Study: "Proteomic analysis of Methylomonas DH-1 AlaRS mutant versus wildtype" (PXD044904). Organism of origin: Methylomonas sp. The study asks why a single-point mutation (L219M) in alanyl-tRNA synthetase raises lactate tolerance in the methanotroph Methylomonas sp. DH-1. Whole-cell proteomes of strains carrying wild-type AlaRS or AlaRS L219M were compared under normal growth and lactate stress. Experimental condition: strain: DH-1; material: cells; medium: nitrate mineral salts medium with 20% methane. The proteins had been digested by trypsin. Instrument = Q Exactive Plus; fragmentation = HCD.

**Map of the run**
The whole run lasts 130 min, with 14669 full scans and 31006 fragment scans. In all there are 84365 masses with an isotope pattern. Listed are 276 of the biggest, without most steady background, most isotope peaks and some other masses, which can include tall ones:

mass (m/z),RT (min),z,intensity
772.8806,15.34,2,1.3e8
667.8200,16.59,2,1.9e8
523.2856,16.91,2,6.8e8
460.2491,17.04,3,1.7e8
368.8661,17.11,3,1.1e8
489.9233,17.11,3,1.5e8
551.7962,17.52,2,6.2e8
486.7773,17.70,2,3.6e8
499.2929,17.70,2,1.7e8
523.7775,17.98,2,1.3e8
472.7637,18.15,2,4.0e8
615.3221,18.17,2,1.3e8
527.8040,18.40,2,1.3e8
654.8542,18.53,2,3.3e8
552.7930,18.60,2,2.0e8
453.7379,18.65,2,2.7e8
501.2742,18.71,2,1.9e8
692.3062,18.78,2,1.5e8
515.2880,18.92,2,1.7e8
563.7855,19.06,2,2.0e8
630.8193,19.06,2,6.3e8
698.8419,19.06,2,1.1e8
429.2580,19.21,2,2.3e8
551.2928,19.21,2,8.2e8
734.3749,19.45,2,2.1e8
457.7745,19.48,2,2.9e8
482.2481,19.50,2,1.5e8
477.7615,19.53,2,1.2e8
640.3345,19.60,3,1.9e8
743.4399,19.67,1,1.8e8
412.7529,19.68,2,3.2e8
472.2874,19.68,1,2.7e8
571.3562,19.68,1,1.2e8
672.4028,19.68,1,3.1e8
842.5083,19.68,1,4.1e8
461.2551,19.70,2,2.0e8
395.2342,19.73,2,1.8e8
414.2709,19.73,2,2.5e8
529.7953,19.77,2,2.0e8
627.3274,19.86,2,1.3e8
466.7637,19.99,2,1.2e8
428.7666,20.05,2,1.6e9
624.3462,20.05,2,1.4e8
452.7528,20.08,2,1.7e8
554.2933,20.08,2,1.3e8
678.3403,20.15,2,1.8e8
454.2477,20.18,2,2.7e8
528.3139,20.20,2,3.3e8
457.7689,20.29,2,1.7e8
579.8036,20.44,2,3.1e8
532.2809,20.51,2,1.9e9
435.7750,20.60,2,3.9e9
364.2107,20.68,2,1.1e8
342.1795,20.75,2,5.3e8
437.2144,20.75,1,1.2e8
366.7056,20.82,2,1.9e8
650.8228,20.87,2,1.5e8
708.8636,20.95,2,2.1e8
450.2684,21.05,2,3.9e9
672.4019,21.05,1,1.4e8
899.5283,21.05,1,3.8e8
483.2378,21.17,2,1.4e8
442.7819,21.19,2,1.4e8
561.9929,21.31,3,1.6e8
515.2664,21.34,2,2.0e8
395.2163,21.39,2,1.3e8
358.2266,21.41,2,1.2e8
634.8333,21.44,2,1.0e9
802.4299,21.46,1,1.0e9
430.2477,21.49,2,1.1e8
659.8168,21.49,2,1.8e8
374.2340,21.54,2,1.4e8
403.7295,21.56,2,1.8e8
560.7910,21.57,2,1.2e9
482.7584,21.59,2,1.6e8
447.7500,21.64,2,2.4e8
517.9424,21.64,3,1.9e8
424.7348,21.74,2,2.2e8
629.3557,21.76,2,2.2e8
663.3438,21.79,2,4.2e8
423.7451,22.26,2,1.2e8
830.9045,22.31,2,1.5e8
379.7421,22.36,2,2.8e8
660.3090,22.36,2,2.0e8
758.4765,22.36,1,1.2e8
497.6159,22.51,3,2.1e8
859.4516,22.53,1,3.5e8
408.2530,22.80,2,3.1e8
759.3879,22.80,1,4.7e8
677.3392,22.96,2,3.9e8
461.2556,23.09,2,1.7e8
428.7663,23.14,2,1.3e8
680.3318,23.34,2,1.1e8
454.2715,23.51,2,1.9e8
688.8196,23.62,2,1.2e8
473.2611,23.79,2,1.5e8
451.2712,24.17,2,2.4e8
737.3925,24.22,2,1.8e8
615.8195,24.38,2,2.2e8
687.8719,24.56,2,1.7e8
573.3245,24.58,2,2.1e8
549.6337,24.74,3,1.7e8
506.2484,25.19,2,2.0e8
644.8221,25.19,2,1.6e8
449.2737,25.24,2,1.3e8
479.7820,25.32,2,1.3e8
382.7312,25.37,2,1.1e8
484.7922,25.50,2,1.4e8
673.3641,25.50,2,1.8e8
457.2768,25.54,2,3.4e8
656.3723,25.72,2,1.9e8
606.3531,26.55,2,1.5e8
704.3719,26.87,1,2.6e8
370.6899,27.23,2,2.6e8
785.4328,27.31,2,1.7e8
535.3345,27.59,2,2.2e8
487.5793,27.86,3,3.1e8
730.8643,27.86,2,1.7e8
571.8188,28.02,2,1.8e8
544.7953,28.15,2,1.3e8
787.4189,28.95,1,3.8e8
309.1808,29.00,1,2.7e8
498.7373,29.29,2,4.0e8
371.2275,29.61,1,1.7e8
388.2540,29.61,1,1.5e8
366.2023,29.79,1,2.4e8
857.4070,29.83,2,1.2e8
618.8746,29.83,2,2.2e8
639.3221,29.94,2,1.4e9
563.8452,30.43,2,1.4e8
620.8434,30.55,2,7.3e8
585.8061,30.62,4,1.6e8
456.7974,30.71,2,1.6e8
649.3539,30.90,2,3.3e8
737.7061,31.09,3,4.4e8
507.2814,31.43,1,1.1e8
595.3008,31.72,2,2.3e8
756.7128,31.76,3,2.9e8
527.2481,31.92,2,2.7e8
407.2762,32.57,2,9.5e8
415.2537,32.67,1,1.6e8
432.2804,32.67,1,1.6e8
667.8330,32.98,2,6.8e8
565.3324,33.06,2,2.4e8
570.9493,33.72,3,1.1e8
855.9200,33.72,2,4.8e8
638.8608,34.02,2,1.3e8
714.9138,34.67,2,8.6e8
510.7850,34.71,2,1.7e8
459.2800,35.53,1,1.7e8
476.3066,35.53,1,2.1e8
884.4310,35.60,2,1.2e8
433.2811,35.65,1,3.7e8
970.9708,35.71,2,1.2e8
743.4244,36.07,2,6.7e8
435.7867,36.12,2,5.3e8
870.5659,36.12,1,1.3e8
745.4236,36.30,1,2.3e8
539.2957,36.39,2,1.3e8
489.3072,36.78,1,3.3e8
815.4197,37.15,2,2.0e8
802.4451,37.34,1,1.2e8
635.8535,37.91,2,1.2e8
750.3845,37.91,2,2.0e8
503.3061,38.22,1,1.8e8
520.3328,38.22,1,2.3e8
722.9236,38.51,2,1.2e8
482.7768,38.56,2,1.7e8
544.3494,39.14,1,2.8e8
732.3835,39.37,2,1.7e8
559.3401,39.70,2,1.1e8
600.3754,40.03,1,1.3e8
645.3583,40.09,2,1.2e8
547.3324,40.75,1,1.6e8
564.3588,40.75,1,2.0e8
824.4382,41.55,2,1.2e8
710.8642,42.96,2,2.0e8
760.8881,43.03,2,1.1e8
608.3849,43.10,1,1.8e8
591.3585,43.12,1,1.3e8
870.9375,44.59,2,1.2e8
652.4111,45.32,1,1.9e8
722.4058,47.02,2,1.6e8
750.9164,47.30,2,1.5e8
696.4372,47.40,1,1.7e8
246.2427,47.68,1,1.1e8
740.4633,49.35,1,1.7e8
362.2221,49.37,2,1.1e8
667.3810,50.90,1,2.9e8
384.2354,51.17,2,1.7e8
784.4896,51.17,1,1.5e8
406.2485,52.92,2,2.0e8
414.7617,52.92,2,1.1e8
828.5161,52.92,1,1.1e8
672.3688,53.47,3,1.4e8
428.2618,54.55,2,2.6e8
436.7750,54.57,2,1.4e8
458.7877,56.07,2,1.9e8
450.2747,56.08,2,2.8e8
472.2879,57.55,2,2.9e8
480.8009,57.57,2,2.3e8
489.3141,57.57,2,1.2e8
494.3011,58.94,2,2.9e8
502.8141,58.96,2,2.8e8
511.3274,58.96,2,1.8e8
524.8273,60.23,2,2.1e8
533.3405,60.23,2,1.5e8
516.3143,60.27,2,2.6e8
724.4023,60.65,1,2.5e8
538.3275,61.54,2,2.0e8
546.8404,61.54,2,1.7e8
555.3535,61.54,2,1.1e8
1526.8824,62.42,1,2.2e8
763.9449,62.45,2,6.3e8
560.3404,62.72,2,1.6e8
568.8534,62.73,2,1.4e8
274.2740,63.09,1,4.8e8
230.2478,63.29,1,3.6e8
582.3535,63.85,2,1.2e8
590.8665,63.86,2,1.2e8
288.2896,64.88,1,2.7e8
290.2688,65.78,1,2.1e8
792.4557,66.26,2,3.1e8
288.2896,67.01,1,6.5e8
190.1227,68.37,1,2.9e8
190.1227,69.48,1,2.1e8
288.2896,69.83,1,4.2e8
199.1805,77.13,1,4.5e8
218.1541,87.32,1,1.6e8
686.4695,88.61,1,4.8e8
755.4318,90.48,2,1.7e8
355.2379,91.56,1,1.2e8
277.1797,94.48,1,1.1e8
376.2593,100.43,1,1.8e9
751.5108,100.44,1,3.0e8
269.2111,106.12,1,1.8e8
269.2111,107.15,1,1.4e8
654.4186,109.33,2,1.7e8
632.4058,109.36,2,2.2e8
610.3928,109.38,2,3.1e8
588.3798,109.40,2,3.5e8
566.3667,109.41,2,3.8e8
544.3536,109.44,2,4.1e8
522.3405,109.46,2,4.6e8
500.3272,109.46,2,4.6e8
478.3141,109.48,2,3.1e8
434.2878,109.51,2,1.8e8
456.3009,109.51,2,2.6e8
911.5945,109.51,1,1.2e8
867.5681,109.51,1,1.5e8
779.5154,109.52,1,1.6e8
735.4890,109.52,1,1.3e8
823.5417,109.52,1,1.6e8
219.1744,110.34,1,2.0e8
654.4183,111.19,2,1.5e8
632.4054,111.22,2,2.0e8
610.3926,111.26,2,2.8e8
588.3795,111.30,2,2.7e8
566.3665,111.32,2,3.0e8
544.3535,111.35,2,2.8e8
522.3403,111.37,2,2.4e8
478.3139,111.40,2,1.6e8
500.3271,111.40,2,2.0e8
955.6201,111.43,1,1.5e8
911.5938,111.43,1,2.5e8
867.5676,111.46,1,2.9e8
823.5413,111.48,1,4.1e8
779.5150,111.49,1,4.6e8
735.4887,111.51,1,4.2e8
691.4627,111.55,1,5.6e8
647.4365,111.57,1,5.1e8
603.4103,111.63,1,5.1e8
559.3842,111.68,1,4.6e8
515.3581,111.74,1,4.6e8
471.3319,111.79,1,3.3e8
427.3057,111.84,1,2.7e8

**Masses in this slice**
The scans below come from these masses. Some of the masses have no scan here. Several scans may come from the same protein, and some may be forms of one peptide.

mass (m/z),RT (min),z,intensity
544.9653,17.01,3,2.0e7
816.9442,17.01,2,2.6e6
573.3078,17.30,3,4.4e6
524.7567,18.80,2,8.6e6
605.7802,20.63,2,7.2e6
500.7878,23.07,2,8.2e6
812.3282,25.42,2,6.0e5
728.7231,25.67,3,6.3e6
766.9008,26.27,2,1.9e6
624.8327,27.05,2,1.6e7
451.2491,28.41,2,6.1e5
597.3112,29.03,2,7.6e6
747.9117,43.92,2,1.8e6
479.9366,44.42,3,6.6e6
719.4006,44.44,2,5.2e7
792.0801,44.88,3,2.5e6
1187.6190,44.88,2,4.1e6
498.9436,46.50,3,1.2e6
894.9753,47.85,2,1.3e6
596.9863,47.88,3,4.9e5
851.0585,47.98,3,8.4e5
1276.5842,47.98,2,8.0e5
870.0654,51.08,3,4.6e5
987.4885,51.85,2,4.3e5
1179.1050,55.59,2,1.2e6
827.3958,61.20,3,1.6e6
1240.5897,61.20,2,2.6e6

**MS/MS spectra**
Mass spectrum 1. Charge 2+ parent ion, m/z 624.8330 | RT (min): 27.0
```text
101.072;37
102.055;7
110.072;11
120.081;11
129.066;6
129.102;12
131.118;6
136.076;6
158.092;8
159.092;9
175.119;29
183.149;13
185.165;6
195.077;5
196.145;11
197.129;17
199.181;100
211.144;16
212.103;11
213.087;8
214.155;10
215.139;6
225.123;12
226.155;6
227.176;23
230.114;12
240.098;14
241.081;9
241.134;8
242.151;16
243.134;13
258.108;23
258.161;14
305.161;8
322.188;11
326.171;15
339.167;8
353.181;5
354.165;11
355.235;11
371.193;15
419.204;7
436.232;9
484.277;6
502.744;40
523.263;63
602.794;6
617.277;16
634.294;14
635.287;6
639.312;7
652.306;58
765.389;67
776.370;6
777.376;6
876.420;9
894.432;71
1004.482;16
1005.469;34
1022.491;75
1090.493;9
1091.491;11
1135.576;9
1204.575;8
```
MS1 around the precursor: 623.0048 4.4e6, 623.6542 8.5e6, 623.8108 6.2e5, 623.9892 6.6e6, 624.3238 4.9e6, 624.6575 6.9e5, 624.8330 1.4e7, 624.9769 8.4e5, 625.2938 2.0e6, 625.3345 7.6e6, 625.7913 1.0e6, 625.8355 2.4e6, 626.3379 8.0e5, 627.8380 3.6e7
Likeliest peptide: IIQELESNFR - near certain
Annotation: y1 175.119, y2 322.188, y3 436.232, y4 523.263, y5 652.306, y6 765.389, y7 894.432, y8 1022.491, y9 1135.576, b2 227.176, b3 355.235, b4 484.277, y1-NH3 158.092, y2-NH3 305.161, y3-NH3 419.204, y5-H2O 634.294, y7-H2O 876.420, y8-H2O 1004.482, y8-NH3 1005.469, y8-H2O++ 502.744, a2 199.181, internal IQ-CO 214.155, internal EL-CO 215.139, internal EL-H2O 225.123, internal QE-CO 230.114, internal QE-H2O 240.098, internal IQ 242.151, internal EL 243.134, internal QE 258.108, internal IQE-H2O 353.181, internal IQE 371.193, Imm-Q 101.072, Imm-E 102.055, Imm-F 120.081

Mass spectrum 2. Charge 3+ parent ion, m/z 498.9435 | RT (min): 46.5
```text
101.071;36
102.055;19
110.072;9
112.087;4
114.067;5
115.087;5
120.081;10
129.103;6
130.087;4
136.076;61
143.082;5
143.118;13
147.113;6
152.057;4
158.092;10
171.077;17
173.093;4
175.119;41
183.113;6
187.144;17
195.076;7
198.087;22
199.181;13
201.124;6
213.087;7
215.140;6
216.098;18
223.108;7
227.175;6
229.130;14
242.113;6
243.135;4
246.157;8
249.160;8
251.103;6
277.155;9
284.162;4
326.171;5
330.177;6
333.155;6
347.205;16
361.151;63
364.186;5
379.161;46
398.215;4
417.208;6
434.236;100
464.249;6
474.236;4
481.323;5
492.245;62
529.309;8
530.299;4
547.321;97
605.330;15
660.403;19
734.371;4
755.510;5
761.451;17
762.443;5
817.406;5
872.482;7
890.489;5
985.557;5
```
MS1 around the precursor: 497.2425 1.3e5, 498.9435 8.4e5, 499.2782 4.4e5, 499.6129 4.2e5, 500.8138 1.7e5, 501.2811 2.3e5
Likeliest peptide: [Carbamidomethyl]-ASYLIETLLSTAR - likely
Annotation: y1 175.119, y2 246.157, y3 347.205, y4 434.236, y5 547.321, y6 660.403, y7 761.451, y8 890.489, b2 216.098, b3 379.161, b4 492.245, b5 605.330, b6 734.371, y1-NH3 158.092, y2-NH3 229.130, y3-NH3 330.177, y4-NH3 417.208, y5-H2O 529.309, y5-NH3 530.299, y8-H2O 872.482, b2-H2O 198.087, b3-H2O 361.151, b4-H2O 474.236, b7-H2O 817.406, a1 101.071, a4 464.249, internal TA 173.093, internal LS-H2O 183.113, internal TL-CO 187.144, internal LI-CO 199.181, internal LS 201.124, internal TL 215.140, internal SY-CO 223.108, internal LI 227.175, internal IE 243.135, internal YL-CO 249.160, internal SY 251.103, internal YL 277.155, internal SYL 364.186, Imm-E 102.055, Imm-R-NH3 112.087, Imm-Y 136.076

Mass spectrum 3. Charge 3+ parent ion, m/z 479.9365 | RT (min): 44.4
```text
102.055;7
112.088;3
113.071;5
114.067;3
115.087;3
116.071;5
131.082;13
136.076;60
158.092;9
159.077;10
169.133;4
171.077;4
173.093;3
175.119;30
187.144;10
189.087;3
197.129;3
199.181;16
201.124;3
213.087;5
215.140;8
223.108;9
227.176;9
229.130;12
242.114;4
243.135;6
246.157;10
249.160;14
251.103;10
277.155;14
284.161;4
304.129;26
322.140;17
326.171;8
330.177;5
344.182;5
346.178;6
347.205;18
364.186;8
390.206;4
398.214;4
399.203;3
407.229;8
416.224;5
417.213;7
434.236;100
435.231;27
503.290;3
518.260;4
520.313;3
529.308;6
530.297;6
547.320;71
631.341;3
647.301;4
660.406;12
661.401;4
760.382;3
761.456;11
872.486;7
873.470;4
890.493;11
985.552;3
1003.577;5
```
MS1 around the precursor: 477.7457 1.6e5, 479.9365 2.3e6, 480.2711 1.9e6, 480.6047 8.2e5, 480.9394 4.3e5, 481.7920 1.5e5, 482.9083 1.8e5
Likeliest peptide: ASYLIETLLSTAR - near certain
Annotation: y1 175.119, y2 246.157, y3 347.205, y4 434.236, y5 547.320, y6 660.406, y7 761.456, y8 890.493, y9 1003.577, b2 159.077, b3 322.140, y1-NH3 158.092, y2-NH3 229.130, y3-NH3 330.177, y4-H2O 416.224, y5-H2O 529.308, y8-H2O 872.486, b3-H2O 304.129, b4-H2O 417.213, b5-H2O 530.297, b7-H2O 760.382, b8-H2O 873.470, a2 131.082, internal ST-H2O 171.077, internal TA 173.093, internal TL-CO 187.144, internal ST 189.087, internal TL-H2O 197.129, internal LI-CO 199.181, internal LS 201.124, internal TL 215.140, internal SY-CO 223.108, internal LI 227.176, internal IE 243.135, internal YL-CO 249.160, internal SY 251.103, internal YL 277.155, internal IET-H2O 326.171, internal IET 344.182, internal SYL-H2O 346.178, internal SYL 364.186, Imm-E 102.055, Imm-R-NH3 112.088, Imm-Y 136.076

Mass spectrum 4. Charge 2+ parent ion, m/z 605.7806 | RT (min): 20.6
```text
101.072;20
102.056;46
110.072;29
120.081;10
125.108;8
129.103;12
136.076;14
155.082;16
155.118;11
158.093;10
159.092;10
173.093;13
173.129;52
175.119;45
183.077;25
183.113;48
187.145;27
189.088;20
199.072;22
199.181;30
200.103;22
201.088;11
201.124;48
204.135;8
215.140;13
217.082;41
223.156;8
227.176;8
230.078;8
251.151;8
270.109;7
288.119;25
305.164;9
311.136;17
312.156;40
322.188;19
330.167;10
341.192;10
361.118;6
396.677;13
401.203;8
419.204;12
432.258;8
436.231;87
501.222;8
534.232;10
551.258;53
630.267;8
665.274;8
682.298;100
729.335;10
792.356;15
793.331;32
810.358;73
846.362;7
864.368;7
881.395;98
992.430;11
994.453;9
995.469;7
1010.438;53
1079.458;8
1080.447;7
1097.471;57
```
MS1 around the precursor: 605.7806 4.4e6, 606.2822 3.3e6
Likeliest peptide: LSEAQMDNFR - near certain
Annotation: y1 175.119, y2 322.188, y3 436.231, y4 551.258, y5 682.298, y6 810.358, y7 881.395, y8 1010.438, y9 1097.471, b2 201.124, b3 330.167, b4 401.203, y1-NH3 158.093, y2-NH3 305.164, y3-NH3 419.204, y4-NH3 534.232, y5-NH3 665.274, y6-NH3 793.331, y6-H2O++ 396.677, y7-NH3 864.368, y8-H2O 992.430, y9-H2O 1079.458, y9-NH3 1080.447, b2-H2O 183.113, b3-H2O 312.156, a2 173.129, internal EA-CO 173.093, internal EA-H2O 183.077, internal SE-CO 189.088, internal SE-H2O 199.072, internal AQ 200.103, internal EA 201.088, internal SE 217.082, internal DN 230.078, internal SEA-H2O 270.109, internal SEA 288.119, internal MDN 361.118, Imm-Q 101.072, Imm-E 102.056, Imm-F 120.081

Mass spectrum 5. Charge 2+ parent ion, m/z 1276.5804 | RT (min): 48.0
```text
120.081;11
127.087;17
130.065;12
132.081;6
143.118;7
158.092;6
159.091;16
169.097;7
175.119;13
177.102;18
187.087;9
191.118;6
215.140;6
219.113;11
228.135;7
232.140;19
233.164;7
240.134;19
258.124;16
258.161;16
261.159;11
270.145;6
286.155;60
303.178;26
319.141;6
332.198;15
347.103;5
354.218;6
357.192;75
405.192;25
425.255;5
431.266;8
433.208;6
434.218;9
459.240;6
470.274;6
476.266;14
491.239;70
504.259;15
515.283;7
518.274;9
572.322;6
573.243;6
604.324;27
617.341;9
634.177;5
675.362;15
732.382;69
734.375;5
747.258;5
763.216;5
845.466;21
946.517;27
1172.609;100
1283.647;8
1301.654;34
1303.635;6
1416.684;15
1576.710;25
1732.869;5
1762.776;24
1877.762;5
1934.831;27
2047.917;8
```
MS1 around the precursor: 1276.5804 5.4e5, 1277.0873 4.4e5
Likeliest peptide: VWAFLGDGEC[Carbamidomethyl]DEPETLGAIGMAGR isolated at M+1 - near certain
Annotation: y1 175.119, y2 232.140, y3 303.178, y4 434.218, y5 491.239, y6 604.324, y7 675.362, y8 732.382, y9 845.466, y10 946.517, y12 1172.609, y13 1301.654, y14 1416.684, y15 1576.710, y17 1762.776, y19 1934.831, y20 2047.917, b2 286.155, b3 357.192, b4 504.259, b5 617.341, y1-NH3 158.092, y13-H2O 1283.647, a2 258.161, a4 476.266, internal AF-CO 191.118, internal TL 215.140, internal AF 219.113, internal FL-CO 233.164, internal WA 258.124, internal FL 261.159, internal AFL 332.198, internal GEC[Carbamidomethyl] 347.103, internal WAF 405.192, internal FLGD 433.208, internal WAFL 518.274, Imm-F 120.081, Imm-W 159.091

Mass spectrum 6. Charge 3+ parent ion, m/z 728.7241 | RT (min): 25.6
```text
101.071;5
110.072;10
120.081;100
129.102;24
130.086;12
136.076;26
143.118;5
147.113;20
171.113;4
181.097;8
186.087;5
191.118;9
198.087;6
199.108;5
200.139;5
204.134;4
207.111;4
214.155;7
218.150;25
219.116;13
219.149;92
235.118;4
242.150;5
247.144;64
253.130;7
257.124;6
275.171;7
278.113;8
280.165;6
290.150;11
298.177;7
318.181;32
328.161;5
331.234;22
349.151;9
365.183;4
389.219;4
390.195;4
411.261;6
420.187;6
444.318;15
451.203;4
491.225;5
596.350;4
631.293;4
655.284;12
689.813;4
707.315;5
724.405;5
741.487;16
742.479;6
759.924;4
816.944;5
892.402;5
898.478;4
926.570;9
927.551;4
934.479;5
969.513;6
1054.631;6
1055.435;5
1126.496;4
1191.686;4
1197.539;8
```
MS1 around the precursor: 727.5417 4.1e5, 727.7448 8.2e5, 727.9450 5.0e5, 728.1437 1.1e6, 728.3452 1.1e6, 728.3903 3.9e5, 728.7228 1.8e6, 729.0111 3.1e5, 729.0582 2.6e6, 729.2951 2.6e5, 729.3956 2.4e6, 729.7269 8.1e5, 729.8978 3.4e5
Likeliest peptide: VFAAYNAAANHQGQPTVILAK - near certain
Annotation: y1 147.113, y2 218.150, y3 331.234, y4 444.318, y7 741.487, y9 926.570, y10 1054.631, y11 1191.686, y11++ 596.350, y14++ 724.405, y15++ 759.924, y16++ 816.944, y17++ 898.478, y19++ 969.513, b2 247.144, b3 318.181, b4 389.219, y1-H2O 129.102, y1-NH3 130.086, y2-H2O 200.139, a2 219.149, internal PT-CO 171.113, internal PT-H2O 181.097, internal NA 186.087, internal PT 199.108, internal NAA 257.124, internal YN 278.113, internal PTV-H2O 280.165, internal FAA 290.150, internal PTV 298.177, internal NAAA 328.161, internal AYN 349.151, internal PTVI 411.261, internal AAYN 420.187, internal ANHQ 451.203, Imm-Q 101.071, Imm-H 110.072, Imm-F 120.081, Imm-Y 136.076

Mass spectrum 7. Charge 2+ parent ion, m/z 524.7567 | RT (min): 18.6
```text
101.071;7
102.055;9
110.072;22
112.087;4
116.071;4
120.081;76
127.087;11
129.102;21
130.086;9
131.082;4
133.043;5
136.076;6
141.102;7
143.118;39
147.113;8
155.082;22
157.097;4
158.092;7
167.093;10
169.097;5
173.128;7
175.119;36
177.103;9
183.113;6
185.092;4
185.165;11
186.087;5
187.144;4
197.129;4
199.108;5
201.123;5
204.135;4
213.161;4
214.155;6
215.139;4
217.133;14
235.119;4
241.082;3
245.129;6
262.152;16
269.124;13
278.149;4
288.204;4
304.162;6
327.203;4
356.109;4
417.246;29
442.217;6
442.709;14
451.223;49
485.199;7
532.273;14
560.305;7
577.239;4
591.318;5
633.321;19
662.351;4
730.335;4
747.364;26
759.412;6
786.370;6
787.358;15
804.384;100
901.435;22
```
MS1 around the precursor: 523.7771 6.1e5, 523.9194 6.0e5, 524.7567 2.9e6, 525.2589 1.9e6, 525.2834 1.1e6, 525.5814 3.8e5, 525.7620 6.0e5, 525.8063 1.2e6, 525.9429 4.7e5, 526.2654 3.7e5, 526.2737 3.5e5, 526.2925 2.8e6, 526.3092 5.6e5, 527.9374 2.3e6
Likeliest peptide: FPGNTDIER - near certain
Annotation: y1 175.119, y2 304.162, y3 417.246, y4 532.273, y5 633.321, y6 747.364, y7 804.384, y8 901.435, y8++ 451.223, b2 245.129, y1-NH3 158.092, y6-NH3 730.335, y7-H2O 786.370, y7-NH3 787.358, y8-H2O++ 442.217, y8-NH3++ 442.709, a2 217.133, internal PG-CO 127.087, internal PG 155.082, internal PGN 269.124, internal PGNTD 485.199, Imm-E 102.055, Imm-R-NH3 112.087, Imm-F 120.081

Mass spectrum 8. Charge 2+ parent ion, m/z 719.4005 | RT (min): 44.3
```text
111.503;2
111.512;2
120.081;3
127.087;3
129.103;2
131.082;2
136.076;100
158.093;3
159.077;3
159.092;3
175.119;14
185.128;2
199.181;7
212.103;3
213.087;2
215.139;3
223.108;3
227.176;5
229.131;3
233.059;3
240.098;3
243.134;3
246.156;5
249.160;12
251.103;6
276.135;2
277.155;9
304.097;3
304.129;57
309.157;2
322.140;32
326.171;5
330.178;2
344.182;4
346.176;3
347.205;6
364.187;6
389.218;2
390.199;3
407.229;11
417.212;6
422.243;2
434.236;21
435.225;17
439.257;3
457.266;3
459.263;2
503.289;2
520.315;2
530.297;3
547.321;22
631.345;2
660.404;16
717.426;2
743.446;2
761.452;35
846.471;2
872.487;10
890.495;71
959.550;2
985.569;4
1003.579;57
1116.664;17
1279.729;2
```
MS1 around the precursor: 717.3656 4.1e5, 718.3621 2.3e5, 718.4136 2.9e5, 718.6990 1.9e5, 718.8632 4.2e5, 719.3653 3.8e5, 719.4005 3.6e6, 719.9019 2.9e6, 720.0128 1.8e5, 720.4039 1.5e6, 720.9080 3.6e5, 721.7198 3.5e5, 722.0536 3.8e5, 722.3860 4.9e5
The same neutral mass as scan 3, at another charge and at about the same time. Recurring here: that scan's y2, y3, y4, y5, y6, y7, y8 and y9.
Likeliest peptide: ASYLIETLLSTAR - near certain
Annotation: y1 175.119, y2 246.156, y3 347.205, y4 434.236, y5 547.321, y6 660.404, y7 761.452, y8 890.495, y9 1003.579, y10 1116.664, y11 1279.729, b2 159.077, b3 322.140, b4 435.225, y1-NH3 158.093, y2-NH3 229.131, y3-NH3 330.178, y7-H2O 743.446, y8-H2O 872.487, y9-H2O 985.569, b3-H2O 304.129, b4-H2O 417.212, b5-H2O 530.297, a2 131.082, a4 407.229, internal LI-CO 199.181, internal TL 215.139, internal SY-CO 223.108, internal LI 227.176, internal IE 243.134, internal YL-CO 249.160, internal SY 251.103, internal YL 277.155, internal IET-H2O 326.171, internal IET 344.182, internal SYL-H2O 346.176, internal SYL 364.187, internal LIET 457.266, Imm-Y 136.076

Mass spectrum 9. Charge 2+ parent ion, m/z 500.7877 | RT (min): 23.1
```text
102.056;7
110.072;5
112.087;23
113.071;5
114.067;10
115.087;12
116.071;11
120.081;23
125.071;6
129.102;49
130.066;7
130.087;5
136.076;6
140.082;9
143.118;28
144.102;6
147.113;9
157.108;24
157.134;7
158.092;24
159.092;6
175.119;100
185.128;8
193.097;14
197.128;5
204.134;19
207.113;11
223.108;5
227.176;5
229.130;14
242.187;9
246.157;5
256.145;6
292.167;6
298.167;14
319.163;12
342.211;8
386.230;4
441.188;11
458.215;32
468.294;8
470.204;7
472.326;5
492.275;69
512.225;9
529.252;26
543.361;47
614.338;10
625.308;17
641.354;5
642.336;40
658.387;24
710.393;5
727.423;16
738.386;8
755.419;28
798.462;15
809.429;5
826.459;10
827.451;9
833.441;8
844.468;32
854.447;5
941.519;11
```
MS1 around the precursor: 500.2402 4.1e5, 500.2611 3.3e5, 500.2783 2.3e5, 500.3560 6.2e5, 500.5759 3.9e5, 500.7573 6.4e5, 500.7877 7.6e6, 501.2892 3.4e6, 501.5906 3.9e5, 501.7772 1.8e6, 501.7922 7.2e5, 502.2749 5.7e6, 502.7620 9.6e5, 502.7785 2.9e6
Likeliest peptide: RWDAILAR - near certain
Annotation: y1 175.119, y2 246.157, y4 472.326, y5 543.361, y6 658.387, y7 844.468, b3 458.215, b4 529.252, b5 642.336, b6 755.419, b7 826.459, y1-H2O 157.108, y1-NH3 158.092, y2-NH3 229.130, y3-NH3 342.211, b3-NH3 441.188, b4-NH3 512.225, b5-NH3 625.308, b6-NH3 738.386, b7-NH3 809.429, a5 614.338, a6 727.423, a7 798.462, precursor-NH3++ 492.275, internal AI-CO 157.134, internal AI 185.128, internal IL 227.176, Imm-R-NH3 112.087, Imm-W 159.092

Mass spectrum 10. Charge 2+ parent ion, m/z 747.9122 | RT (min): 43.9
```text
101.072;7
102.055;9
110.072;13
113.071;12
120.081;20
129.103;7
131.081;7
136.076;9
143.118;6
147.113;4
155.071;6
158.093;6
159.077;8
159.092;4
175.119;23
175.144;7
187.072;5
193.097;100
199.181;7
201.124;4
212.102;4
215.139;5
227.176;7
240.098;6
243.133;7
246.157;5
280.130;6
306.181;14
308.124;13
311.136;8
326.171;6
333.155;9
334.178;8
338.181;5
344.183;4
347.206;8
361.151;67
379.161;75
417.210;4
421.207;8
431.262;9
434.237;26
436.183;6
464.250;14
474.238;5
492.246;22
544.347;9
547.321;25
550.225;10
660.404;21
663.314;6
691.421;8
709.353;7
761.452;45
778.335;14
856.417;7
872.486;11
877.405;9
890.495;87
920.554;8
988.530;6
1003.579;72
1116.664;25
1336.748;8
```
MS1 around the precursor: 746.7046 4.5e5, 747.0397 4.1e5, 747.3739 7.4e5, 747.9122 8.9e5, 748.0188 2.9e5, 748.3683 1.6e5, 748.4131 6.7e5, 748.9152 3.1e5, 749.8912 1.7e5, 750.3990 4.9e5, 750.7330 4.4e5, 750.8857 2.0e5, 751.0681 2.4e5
Likeliest peptide: not identified

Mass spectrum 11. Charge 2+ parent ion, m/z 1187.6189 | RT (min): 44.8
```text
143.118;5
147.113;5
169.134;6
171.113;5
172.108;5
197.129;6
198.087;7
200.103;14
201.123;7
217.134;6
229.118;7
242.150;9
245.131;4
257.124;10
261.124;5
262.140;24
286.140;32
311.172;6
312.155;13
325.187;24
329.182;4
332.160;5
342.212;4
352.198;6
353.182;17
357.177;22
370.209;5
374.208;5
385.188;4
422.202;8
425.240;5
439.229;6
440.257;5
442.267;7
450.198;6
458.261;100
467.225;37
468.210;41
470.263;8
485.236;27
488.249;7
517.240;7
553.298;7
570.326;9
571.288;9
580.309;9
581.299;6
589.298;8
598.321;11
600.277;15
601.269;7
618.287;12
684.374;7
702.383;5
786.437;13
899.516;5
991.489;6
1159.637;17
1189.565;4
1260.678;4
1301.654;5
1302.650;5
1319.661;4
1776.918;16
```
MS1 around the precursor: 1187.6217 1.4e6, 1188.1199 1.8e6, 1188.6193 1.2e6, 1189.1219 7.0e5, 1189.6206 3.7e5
Likeliest peptide: QAGLDIPFSANTPYINTIPVDK - near certain
Annotation: y1 147.113, y2 262.140, y4 458.261, y7 786.437, y8 899.516, y10 1159.637, y11 1260.678, y16 1776.918, b2 200.103, b3 257.124, b4 370.209, b5 485.236, b6 598.321, b4-H2O 352.198, b4-NH3 353.182, b5-H2O 467.225, b5-NH3 468.210, b6-H2O 580.309, b6-NH3 581.299, a2 172.108, a4 342.212, a6 570.326, internal GL-CO 143.118, internal PV-CO 169.134, internal GL 171.113, internal PV 197.129, internal LD-CO 201.123, internal PF-CO 217.134, internal LD 229.118, internal AGL 242.150, internal PF 245.131, internal PY 261.124, internal GLD 286.140, internal INT-H2O 311.172, internal PVD 312.155, internal INT 329.182, internal PFS 332.160, internal AGLD 357.177, internal PYI 374.208, internal IPVD 425.240, internal INTI 442.267, internal PYIN 488.249, internal PFSAN 517.240, internal PYINT 589.298, internal PFSANT 618.287, internal PYINTI 702.383

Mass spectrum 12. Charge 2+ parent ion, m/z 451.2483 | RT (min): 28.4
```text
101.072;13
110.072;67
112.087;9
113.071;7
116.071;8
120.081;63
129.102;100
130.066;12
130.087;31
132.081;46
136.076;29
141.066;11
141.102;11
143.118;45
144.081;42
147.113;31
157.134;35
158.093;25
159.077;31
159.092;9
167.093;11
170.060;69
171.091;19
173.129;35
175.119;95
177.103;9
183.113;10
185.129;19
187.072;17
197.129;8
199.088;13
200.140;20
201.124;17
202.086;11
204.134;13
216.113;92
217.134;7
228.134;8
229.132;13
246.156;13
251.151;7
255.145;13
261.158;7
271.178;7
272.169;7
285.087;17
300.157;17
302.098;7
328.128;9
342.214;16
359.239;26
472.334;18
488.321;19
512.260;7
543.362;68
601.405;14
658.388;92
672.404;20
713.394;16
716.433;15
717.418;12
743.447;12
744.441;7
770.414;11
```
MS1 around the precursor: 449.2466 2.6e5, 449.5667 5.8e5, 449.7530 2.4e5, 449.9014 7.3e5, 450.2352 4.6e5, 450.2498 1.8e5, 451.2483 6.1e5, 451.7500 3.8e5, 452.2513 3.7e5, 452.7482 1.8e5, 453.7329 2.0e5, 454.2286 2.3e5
Compared with scan 9, the neutral mass is about 99.08 Da lighter. The peaks in common include scan 9's y1, y2, y5 and y6.
Likeliest peptide: [Carbamidomethyl]-WDAILAR - toss-up
Annotation: y1 175.119, y2 246.156, y3 359.239, y5 543.362, y6 658.388, y1-NH3 158.093, y2-NH3 229.132, y3-NH3 342.214, a1 216.113, internal DAI 300.157, Imm-R-NH3 112.087, Imm-W 159.092

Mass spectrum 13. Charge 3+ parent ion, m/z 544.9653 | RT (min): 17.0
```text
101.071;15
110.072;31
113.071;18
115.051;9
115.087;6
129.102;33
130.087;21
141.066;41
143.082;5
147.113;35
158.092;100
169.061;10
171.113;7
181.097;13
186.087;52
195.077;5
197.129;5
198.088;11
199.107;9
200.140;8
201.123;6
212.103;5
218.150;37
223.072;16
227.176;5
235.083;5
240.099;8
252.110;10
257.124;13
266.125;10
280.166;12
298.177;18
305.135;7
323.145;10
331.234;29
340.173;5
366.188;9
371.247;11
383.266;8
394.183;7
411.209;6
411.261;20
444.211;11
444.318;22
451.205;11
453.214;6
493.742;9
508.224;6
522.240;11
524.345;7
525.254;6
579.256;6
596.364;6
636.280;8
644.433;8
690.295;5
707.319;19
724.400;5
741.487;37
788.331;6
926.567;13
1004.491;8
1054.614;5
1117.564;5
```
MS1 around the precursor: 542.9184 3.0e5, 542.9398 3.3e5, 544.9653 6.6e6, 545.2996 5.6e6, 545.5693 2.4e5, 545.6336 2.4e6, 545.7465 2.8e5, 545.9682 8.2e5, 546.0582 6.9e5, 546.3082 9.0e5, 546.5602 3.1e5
Relative to scan 6, the neutral mass is about 551.28 Da lighter. The peaks in common include scan 6's y1, y2, y3, y4, y7, y9 and y14++.
Likeliest peptide: NAAANHQGQPTVILAK - near certain
Annotation: y1 147.113, y2 218.150, y3 331.234, y4 444.318, y6 644.433, y7 741.487, y7++ 371.247, y9 926.567, y14++ 724.400, b2 186.087, b3 257.124, b7 707.319, y1-H2O 129.102, y1-NH3 130.087, y2-H2O 200.140, y2-NH3 201.123, b2-NH3 169.061, b3-NH3 240.099, b7-NH3 690.295, a2 158.092, internal AA-CO 115.087, internal AA 143.082, internal PT-CO 171.113, internal PT-H2O 181.097, internal PT 199.107, internal IL 227.176, internal NH 252.110, internal HQ 266.125, internal PTV-H2O 280.166, internal PTV 298.177, internal ANH 323.145, internal AANH 394.183, internal PTVI 411.261, internal ANHQ 451.205, internal PTVIL 524.345, Imm-Q 101.071, Imm-H 110.072

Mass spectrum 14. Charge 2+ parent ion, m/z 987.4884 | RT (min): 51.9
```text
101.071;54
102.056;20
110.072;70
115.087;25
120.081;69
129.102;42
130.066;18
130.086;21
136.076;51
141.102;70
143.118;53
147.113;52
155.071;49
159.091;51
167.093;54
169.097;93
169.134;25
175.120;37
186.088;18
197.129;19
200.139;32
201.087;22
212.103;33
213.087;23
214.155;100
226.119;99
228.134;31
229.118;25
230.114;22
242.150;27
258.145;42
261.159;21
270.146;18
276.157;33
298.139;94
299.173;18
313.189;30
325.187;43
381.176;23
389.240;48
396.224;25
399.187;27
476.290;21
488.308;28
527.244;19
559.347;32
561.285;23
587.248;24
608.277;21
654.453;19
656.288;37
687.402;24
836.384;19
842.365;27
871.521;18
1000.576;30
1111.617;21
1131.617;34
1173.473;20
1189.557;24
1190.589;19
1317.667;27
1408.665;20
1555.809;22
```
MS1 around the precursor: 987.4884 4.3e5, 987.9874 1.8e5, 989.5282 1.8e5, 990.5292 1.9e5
Likeliest peptide: PAETLEWM[Oxidation]EALQAVIEK - very likely
Annotation: y1 147.113, y2 276.157, y3 389.240, y4 488.308, y5 559.347, y6 687.402, y8 871.521, y9 1000.576, b2 169.097, b3 298.139, b4 399.187, y1-H2O 129.102, y1-NH3 130.086, y2-H2O 258.145, b4-H2O 381.176, a2 141.102, a3 270.146, internal QAV 299.173, internal ALQ 313.189, Imm-Q 101.071, Imm-E 102.056, Imm-W 159.091

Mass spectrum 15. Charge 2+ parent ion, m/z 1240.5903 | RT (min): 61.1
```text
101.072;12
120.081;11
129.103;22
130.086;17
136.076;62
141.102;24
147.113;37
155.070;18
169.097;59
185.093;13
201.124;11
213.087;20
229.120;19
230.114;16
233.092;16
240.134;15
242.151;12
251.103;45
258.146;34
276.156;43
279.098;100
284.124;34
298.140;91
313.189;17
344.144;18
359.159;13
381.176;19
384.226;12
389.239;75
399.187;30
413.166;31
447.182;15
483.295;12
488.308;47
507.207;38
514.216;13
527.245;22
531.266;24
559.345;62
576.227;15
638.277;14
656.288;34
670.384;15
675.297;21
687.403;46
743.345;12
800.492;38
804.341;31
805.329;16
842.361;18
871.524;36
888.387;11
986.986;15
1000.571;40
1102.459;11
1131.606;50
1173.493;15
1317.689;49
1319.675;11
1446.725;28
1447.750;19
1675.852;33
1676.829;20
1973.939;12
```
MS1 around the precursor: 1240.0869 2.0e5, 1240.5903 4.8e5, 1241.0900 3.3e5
Likeliest peptide: YDIDPAETQEWMEALQAVIEK isolated at M+1 - near certain
Annotation: y1 147.113, y2 276.156, y3 389.239, y4 488.308, y5 559.345, y6 687.403, y7 800.492, y8 871.524, y9 1000.571, y10 1131.606, y11 1317.689, y12 1446.725, y17++ 986.986, b2 279.098, b4 507.207, b6 675.297, b7 804.341, y1-H2O 129.103, y1-NH3 130.086, y2-H2O 258.146, y6-NH3 670.384, a2 251.103, internal PA-CO 141.102, internal PA 169.097, internal DP-CO 185.093, internal DI-CO 201.124, internal DP 213.087, internal DI 229.120, internal TQ 230.114, internal LQ 242.151, internal DPA 284.124, internal PAE 298.140, internal ALQ 313.189, internal DID 344.144, internal ETQ 359.159, internal ALQA 384.226, internal PAET 399.187, internal DPAE 413.166, internal PAETQ 527.245, internal PAETQE 656.288, Imm-Q 101.072, Imm-Y 136.076

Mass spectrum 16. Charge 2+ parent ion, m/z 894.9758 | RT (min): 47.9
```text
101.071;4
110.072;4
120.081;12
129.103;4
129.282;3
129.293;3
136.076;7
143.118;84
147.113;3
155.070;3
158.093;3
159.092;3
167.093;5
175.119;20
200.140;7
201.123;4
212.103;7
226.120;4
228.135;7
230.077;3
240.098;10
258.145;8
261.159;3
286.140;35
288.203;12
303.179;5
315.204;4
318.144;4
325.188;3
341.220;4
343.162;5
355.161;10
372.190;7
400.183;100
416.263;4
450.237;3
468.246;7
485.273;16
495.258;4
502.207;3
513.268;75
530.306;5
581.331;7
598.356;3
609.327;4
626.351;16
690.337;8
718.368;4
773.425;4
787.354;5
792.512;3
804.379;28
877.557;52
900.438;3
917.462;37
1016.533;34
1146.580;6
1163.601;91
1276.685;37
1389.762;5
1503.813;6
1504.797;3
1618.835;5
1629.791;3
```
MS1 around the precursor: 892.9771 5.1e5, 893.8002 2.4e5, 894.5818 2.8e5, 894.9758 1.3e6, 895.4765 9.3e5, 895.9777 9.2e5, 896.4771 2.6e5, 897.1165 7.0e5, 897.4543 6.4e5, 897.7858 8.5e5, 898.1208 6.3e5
Likeliest peptide: [Carbamidomethyl]-LDNLIFVINC[Carbamidomethyl]NLQR - very likely
Annotation: y1 175.119, y2 303.179, y3 416.263, y4 530.306, y5 690.337, y6 804.379, y7 917.462, y8 1016.533, y9 1163.601, y10 1276.685, y11 1389.762, y12 1503.813, y13 1618.835, b2 286.140, b3 400.183, b4 513.268, b5 626.351, b6 773.425, y1-NH3 158.093, y6-NH3 787.354, y7-NH3 900.438, y9-NH3 1146.580, b4-H2O 495.258, b5-NH3 609.327, a1 143.118, a2 258.145, a3 372.190, a4 485.273, a5 598.356, internal NL-CO 200.140, internal NL 228.135, internal DN 230.077, internal IF 261.159, internal NLI 341.220, internal DNL 343.162, internal INC[Carbamidomethyl]N 502.207, Imm-Q 101.071, Imm-F 120.081

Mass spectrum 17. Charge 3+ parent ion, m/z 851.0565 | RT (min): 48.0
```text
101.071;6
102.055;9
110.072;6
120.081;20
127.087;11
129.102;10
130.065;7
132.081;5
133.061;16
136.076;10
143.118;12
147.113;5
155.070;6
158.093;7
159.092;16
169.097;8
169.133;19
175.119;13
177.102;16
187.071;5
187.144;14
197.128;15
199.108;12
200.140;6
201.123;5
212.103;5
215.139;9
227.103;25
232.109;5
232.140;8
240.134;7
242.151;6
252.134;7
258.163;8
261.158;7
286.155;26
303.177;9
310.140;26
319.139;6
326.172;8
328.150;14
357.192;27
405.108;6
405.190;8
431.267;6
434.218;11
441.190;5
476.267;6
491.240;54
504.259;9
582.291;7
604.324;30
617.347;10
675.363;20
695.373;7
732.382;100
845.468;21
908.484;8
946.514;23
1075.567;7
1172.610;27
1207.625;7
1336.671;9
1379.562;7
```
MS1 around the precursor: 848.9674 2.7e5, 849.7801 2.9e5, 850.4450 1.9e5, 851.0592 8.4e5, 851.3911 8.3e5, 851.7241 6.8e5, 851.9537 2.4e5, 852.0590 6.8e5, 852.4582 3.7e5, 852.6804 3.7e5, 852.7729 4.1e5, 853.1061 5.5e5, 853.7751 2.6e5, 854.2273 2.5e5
Likeliest peptide: VWAFLGDGEC[Carbamidomethyl]DEPETLGAIGMAGR - near certain
Annotation: y1 175.119, y2 232.140, y3 303.177, y4 434.218, y5 491.240, y6 604.324, y7 675.363, y8 732.382, y9 845.468, y10 946.514, y11 1075.567, y12 1172.610, b2 286.155, b3 357.192, b4 504.259, b5 617.347, b12 1379.562, y1-NH3 158.093, a2 258.163, a4 476.267, internal GE 187.071, internal TL-CO 187.144, internal TL-H2O 197.128, internal EP-CO 199.108, internal TL 215.139, internal EP 227.103, internal LGA 242.151, internal FL 261.158, internal PET-H2O 310.140, internal PET 328.150, internal EC[Carbamidomethyl]D 405.108, internal WAF 405.190, Imm-E 102.055, Imm-F 120.081, Imm-W 159.092

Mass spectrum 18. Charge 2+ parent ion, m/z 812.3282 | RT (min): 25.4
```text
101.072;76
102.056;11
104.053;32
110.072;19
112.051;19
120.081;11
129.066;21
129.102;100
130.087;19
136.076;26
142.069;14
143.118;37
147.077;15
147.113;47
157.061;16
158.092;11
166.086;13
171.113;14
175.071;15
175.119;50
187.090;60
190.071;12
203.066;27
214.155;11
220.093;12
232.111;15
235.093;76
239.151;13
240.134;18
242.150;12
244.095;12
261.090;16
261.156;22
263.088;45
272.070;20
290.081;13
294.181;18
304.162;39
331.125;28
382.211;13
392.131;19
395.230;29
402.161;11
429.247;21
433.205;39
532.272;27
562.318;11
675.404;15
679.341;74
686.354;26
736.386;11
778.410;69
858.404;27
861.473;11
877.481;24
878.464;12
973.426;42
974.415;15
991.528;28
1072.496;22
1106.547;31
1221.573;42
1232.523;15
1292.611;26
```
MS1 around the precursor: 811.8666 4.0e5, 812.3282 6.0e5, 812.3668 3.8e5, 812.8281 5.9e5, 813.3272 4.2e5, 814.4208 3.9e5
Likeliest peptide: MMEC[Carbamidomethyl]VDGDYQTFK - near certain
Annotation: y1 147.113, y2 294.181, y3 395.230, y5 686.354, y7 858.404, y8 973.426, y9 1072.496, y10 1232.523, b2 263.088, b3 392.131, y1-H2O 129.102, y1-NH3 130.087, a2 235.093, Imm-Q 101.072, Imm-E 102.056, Imm-M 104.053, Imm-F 120.081, Imm-Y 136.076

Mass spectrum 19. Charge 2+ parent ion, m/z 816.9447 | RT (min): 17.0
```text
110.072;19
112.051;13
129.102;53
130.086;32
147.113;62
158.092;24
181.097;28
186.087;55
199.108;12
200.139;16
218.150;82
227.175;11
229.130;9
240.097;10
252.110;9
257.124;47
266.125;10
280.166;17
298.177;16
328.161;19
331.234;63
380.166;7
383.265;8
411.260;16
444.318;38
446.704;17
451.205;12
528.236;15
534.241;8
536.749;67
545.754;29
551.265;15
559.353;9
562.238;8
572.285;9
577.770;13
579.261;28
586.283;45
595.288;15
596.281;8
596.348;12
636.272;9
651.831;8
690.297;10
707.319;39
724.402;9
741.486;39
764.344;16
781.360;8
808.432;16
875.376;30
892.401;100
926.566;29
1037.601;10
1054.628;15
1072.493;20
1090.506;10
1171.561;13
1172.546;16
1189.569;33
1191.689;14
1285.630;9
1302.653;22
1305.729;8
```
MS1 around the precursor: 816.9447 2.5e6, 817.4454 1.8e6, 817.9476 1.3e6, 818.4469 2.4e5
The same neutral mass as scan 13, at another charge and at about the same time. The peaks in common include scan 13's b7, y1, y2, y3, y4, y7, y9 and y14++.
Likeliest peptide: NAAANHQGQPTVILAK - near certain
Annotation: y1 147.113, y2 218.150, y3 331.234, y4 444.318, y7 741.486, y9 926.566, y10 1054.628, y11 1191.689, y11++ 596.348, y12 1305.729, y14++ 724.402, b2 186.087, b3 257.124, b4 328.161, b6 579.261, b7 707.319, b8 764.344, b9 892.401, b9++ 446.704, b11 1090.506, b11++ 545.754, b12 1189.569, b12++ 595.288, b13 1302.653, b13++ 651.831, y1-H2O 129.102, y1-NH3 130.086, y2-H2O 200.139, y10-NH3 1037.601, b3-NH3 240.097, b6-NH3 562.238, b7-NH3 690.297, b9-NH3 875.376, b11-H2O 1072.493, b11-H2O++ 536.749, b12-H2O 1171.561, b12-NH3 1172.546, b12-H2O++ 586.283, b13-NH3 1285.630, a2 158.092, a3 229.130, a6 551.265, precursor-NH3++ 808.432, internal PT-H2O 181.097, internal PT 199.108, internal IL 227.175, internal NH 252.110, internal HQ 266.125, internal PTV-H2O 280.166, internal PTV 298.177, internal NHQ 380.166, internal PTVI 411.260, internal ANHQ 451.205, Imm-H 110.072

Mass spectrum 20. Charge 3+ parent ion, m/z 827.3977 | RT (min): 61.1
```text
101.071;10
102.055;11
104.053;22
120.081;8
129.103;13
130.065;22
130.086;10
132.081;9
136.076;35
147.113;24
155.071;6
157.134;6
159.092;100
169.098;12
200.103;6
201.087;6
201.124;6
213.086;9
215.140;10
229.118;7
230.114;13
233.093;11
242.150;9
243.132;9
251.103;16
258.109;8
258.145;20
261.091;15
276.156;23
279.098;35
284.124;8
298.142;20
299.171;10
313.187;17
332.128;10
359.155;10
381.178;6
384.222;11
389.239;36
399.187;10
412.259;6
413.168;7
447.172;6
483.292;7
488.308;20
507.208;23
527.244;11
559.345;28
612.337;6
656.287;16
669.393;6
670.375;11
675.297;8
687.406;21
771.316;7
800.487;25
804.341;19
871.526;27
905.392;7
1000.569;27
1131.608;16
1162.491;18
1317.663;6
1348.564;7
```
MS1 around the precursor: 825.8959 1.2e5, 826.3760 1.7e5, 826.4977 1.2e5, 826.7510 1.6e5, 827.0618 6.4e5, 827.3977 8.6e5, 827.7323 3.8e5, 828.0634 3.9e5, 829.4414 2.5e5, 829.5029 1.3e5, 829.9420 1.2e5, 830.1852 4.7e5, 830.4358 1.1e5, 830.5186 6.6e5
Likeliest peptide: YDIDPAETQEWMEALQAVIEK isolated at M+1 - near certain
Annotation: y1 147.113, y2 276.156, y3 389.239, y4 488.308, y5 559.345, y6 687.406, y7 800.487, y8 871.526, y9 1000.569, y10 1131.608, b2 279.098, b4 507.208, b6 675.297, b7 804.341, b8 905.392, b10 1162.491, b11 1348.564, y1-H2O 129.103, y1-NH3 130.086, y2-H2O 258.145, y6-H2O 669.393, y6-NH3 670.375, b2-H2O 261.091, a2 251.103, internal PA 169.098, internal QA 200.103, internal AE 201.087, internal DI-CO 201.124, internal DP 213.086, internal IE-CO 215.140, internal DI 229.118, internal TQ 230.114, internal LQ 242.150, internal IE 243.132, internal QE 258.109, internal DPA 284.124, internal PAE 298.142, internal QAV 299.171, internal ALQ 313.187, internal MEA 332.128, internal ETQ 359.155, internal ALQA 384.222, internal PAET 399.187, internal LQAV 412.259, internal DPAE 413.168, internal EWM 447.172, internal PAETQ 527.244, internal PAETQE 656.287, Imm-Q 101.071, Imm-E 102.055, Imm-M 104.053, Imm-Y 136.076, Imm-W 159.092

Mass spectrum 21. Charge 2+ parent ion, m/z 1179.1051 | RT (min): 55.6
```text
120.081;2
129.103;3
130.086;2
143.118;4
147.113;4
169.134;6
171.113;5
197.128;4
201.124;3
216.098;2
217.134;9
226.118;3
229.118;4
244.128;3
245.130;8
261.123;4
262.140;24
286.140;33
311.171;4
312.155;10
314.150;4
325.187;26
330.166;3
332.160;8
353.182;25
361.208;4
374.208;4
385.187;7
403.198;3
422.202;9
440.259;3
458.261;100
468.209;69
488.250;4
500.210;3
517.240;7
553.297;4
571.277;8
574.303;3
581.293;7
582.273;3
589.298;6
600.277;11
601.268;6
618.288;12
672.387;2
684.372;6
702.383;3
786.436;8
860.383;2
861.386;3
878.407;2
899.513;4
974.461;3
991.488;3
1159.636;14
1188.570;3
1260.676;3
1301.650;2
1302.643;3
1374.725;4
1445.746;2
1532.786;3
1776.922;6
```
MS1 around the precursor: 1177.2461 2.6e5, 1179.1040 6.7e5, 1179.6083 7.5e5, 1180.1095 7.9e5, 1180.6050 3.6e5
Relative to scan 11, the neutral mass is about 17.03 Da lighter. Recurring here: scan 11's y1, y2, y4, y7, y8, y10, y11 and y16. Moved by the same mass: that scan's b4 to 353.182, b5 to 468.209, b6 to 581.293.
Likeliest peptide: [Gln->pyro-Glu]-QAGLDIPFSANTPYINTIPVDK - near certain
Annotation: y1 147.113, y2 262.140, y3 361.208, y4 458.261, y6 672.387, y7 786.436, y8 899.513, y10 1159.636, y11 1260.676, y12 1374.725, y14 1532.786, y16 1776.922, b4 353.182, b5 468.209, b6 581.293, y1-H2O 129.103, y1-NH3 130.086, y2-H2O 244.128, a4 325.187, a6 553.297, internal GL-CO 143.118, internal PV-CO 169.134, internal GL 171.113, internal PV 197.128, internal LD-CO 201.124, internal NT 216.098, internal PF-CO 217.134, internal LD 229.118, internal PF 245.130, internal PY 261.123, internal GLD 286.140, internal PVD 312.155, internal PFS-H2O 314.150, internal PFS 332.160, internal PYI 374.208, internal PFSA 403.198, internal PYIN 488.250, internal PFSAN 517.240, internal PYINT 589.298, internal PFSANT 618.288, internal PYINTI 702.383, Imm-F 120.081

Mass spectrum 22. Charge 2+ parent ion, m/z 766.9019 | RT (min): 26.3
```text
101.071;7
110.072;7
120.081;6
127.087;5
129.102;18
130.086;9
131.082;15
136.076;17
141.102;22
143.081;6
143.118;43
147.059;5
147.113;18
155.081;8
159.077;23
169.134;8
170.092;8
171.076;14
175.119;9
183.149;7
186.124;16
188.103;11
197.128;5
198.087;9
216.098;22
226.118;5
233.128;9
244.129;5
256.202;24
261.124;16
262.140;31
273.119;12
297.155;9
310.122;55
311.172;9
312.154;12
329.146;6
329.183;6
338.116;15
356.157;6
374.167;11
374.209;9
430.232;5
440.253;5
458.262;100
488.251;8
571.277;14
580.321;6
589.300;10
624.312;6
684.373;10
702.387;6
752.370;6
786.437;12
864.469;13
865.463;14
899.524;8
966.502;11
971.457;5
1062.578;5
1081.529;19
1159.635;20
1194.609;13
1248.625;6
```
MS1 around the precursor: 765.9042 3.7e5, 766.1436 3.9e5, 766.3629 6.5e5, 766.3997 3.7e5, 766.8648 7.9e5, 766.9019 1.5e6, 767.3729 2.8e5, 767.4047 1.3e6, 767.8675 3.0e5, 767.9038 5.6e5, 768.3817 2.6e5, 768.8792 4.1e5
Compared with scan 11, the neutral mass is about 841.43 Da lighter. Recurring here: that scan's y1, y2, y4, y7, y8 and y10.
Likeliest peptide: SANTPYINTIPVDK - near certain
Annotation: y1 147.113, y2 262.140, y4 458.262, y7 786.437, y8 899.524, y9 1062.578, y10 1159.635, y10++ 580.321, b2 159.077, b3 273.119, b4 374.167, y1-H2O 129.102, y1-NH3 130.086, y2-H2O 244.129, y4-H2O 440.253, b4-H2O 356.157, a2 131.082, internal INT-H2O 311.172, internal PVD 312.154, internal INT 329.183, internal PYI 374.209, internal PYIN 488.251, internal PYINT 589.300, internal PYINTI 702.387, Imm-Y 136.076

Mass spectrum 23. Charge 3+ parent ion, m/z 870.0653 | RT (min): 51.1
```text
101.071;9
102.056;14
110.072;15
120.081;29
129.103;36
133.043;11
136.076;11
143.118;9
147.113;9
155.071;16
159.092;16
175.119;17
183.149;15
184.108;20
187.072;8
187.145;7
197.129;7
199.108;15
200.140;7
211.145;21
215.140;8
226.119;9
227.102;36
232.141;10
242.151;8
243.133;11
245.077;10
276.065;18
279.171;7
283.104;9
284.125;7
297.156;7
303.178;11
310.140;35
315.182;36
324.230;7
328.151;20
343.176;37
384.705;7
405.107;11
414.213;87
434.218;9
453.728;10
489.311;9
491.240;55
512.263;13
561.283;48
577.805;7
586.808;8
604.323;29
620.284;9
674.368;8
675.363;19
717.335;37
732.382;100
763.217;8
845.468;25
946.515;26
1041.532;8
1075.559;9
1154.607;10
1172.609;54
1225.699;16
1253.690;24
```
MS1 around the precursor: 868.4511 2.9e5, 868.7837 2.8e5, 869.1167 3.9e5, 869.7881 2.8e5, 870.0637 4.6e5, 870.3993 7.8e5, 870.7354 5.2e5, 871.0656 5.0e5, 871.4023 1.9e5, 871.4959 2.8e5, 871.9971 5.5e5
Compared with scan 17, the neutral mass is about 57.03 Da heavier. Recurring here: scan 17's y5, y6, y7, y8, y9, y10, y11 and y12. Moved by the same mass: that scan's b2 to 343.176, b3 to 414.213, b4 to 561.283, b5 to 674.368.
Likeliest peptide: [Carbamidomethyl]-VWAFLGDGEC[Carbamidomethyl]DEPETLGAIGMAGR - likely
Annotation: y1 175.119, y2 232.141, y3 303.178, y4 434.218, y5 491.240, y6 604.323, y7 675.363, y8 732.382, y9 845.468, y10 946.515, y11 1075.559, y12 1172.609, y12++ 586.808, b2 343.176, b3 414.213, b4 561.283, b5 674.368, y12-H2O 1154.607, y12-H2O++ 577.805, a1 129.103, a2 315.182, internal GE 187.072, internal TL-CO 187.145, internal TL-H2O 197.129, internal EP-CO 199.108, internal TL 215.140, internal EP 227.102, internal LGA 242.151, internal DE 245.077, internal C[Carbamidomethyl]D 276.065, internal PET-H2O 310.140, internal PET 328.151, internal EC[Carbamidomethyl]D 405.107, Imm-E 102.056, Imm-F 120.081, Imm-C(cam) 133.043, Imm-W 159.092

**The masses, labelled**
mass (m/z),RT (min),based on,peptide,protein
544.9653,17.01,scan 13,NAAANHQGQPTVILAK,aceE
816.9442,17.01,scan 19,NAAANHQGQPTVILAK,aceE
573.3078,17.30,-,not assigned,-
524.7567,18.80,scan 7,FPGNTDIER,aceE
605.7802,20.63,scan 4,LSEAQMDNFR,aceE
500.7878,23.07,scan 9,RWDAILAR,aceE
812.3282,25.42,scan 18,MMEC[Carbamidomethyl]VDGDYQTFK,aceE
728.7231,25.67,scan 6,VFAAYNAAANHQGQPTVILAK,aceE
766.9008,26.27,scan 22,SANTPYINTIPVDK,aceE
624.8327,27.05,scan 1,IIQELESNFR,aceE
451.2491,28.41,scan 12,[Carbamidomethyl]-WDAILAR (uncertain),"aceE, if the peptide is right"
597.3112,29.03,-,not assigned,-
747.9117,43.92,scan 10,not assigned,-
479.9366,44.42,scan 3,ASYLIETLLSTAR,aceE
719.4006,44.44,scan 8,ASYLIETLLSTAR,aceE
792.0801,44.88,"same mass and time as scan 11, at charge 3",QAGLDIPFSANTPYINTIPVDK,aceE
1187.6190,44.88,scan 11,QAGLDIPFSANTPYINTIPVDK,aceE
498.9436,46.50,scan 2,[Carbamidomethyl]-ASYLIETLLSTAR (uncertain),"aceE, if the peptide is right"
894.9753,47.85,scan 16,[Carbamidomethyl]-LDNLIFVINC[Carbamidomethyl]NLQR,aceE
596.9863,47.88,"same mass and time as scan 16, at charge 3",[Carbamidomethyl]-LDNLIFVINC[Carbamidomethyl]NLQR,aceE
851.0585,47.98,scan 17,VWAFLGDGEC[Carbamidomethyl]DEPETLGAIGMAGR,aceE
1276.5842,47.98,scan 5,VWAFLGDGEC[Carbamidomethyl]DEPETLGAIGMAGR isolated at M+1,aceE
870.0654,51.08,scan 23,[Carbamidomethyl]-VWAFLGDGEC[Carbamidomethyl]DEPETLGAIGMAGR (uncertain),"aceE, if the peptide is right"
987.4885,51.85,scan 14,PAETLEWM[Oxidation]EALQAVIEK,a variant or close relative of aceE
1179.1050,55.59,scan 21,[Gln->pyro-Glu]-QAGLDIPFSANTPYINTIPVDK,aceE
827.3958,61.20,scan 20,YDIDPAETQEWMEALQAVIEK isolated at M+1,aceE
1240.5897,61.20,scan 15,YDIDPAETQEWMEALQAVIEK isolated at M+1,aceE

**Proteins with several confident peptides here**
- Scans 1, 3, 4, 5, 6, 7, 8, 9, 11, 13, 14, 15, 16, 17, 18, 19, 20, 21 and 22: 14 peptides of Pyruvate dehydrogenase E1 component (aceE, A0A177MVR5, Methylomonas koyamae) or of its close relatives. Scans 2, 12 and 23 may belong here too.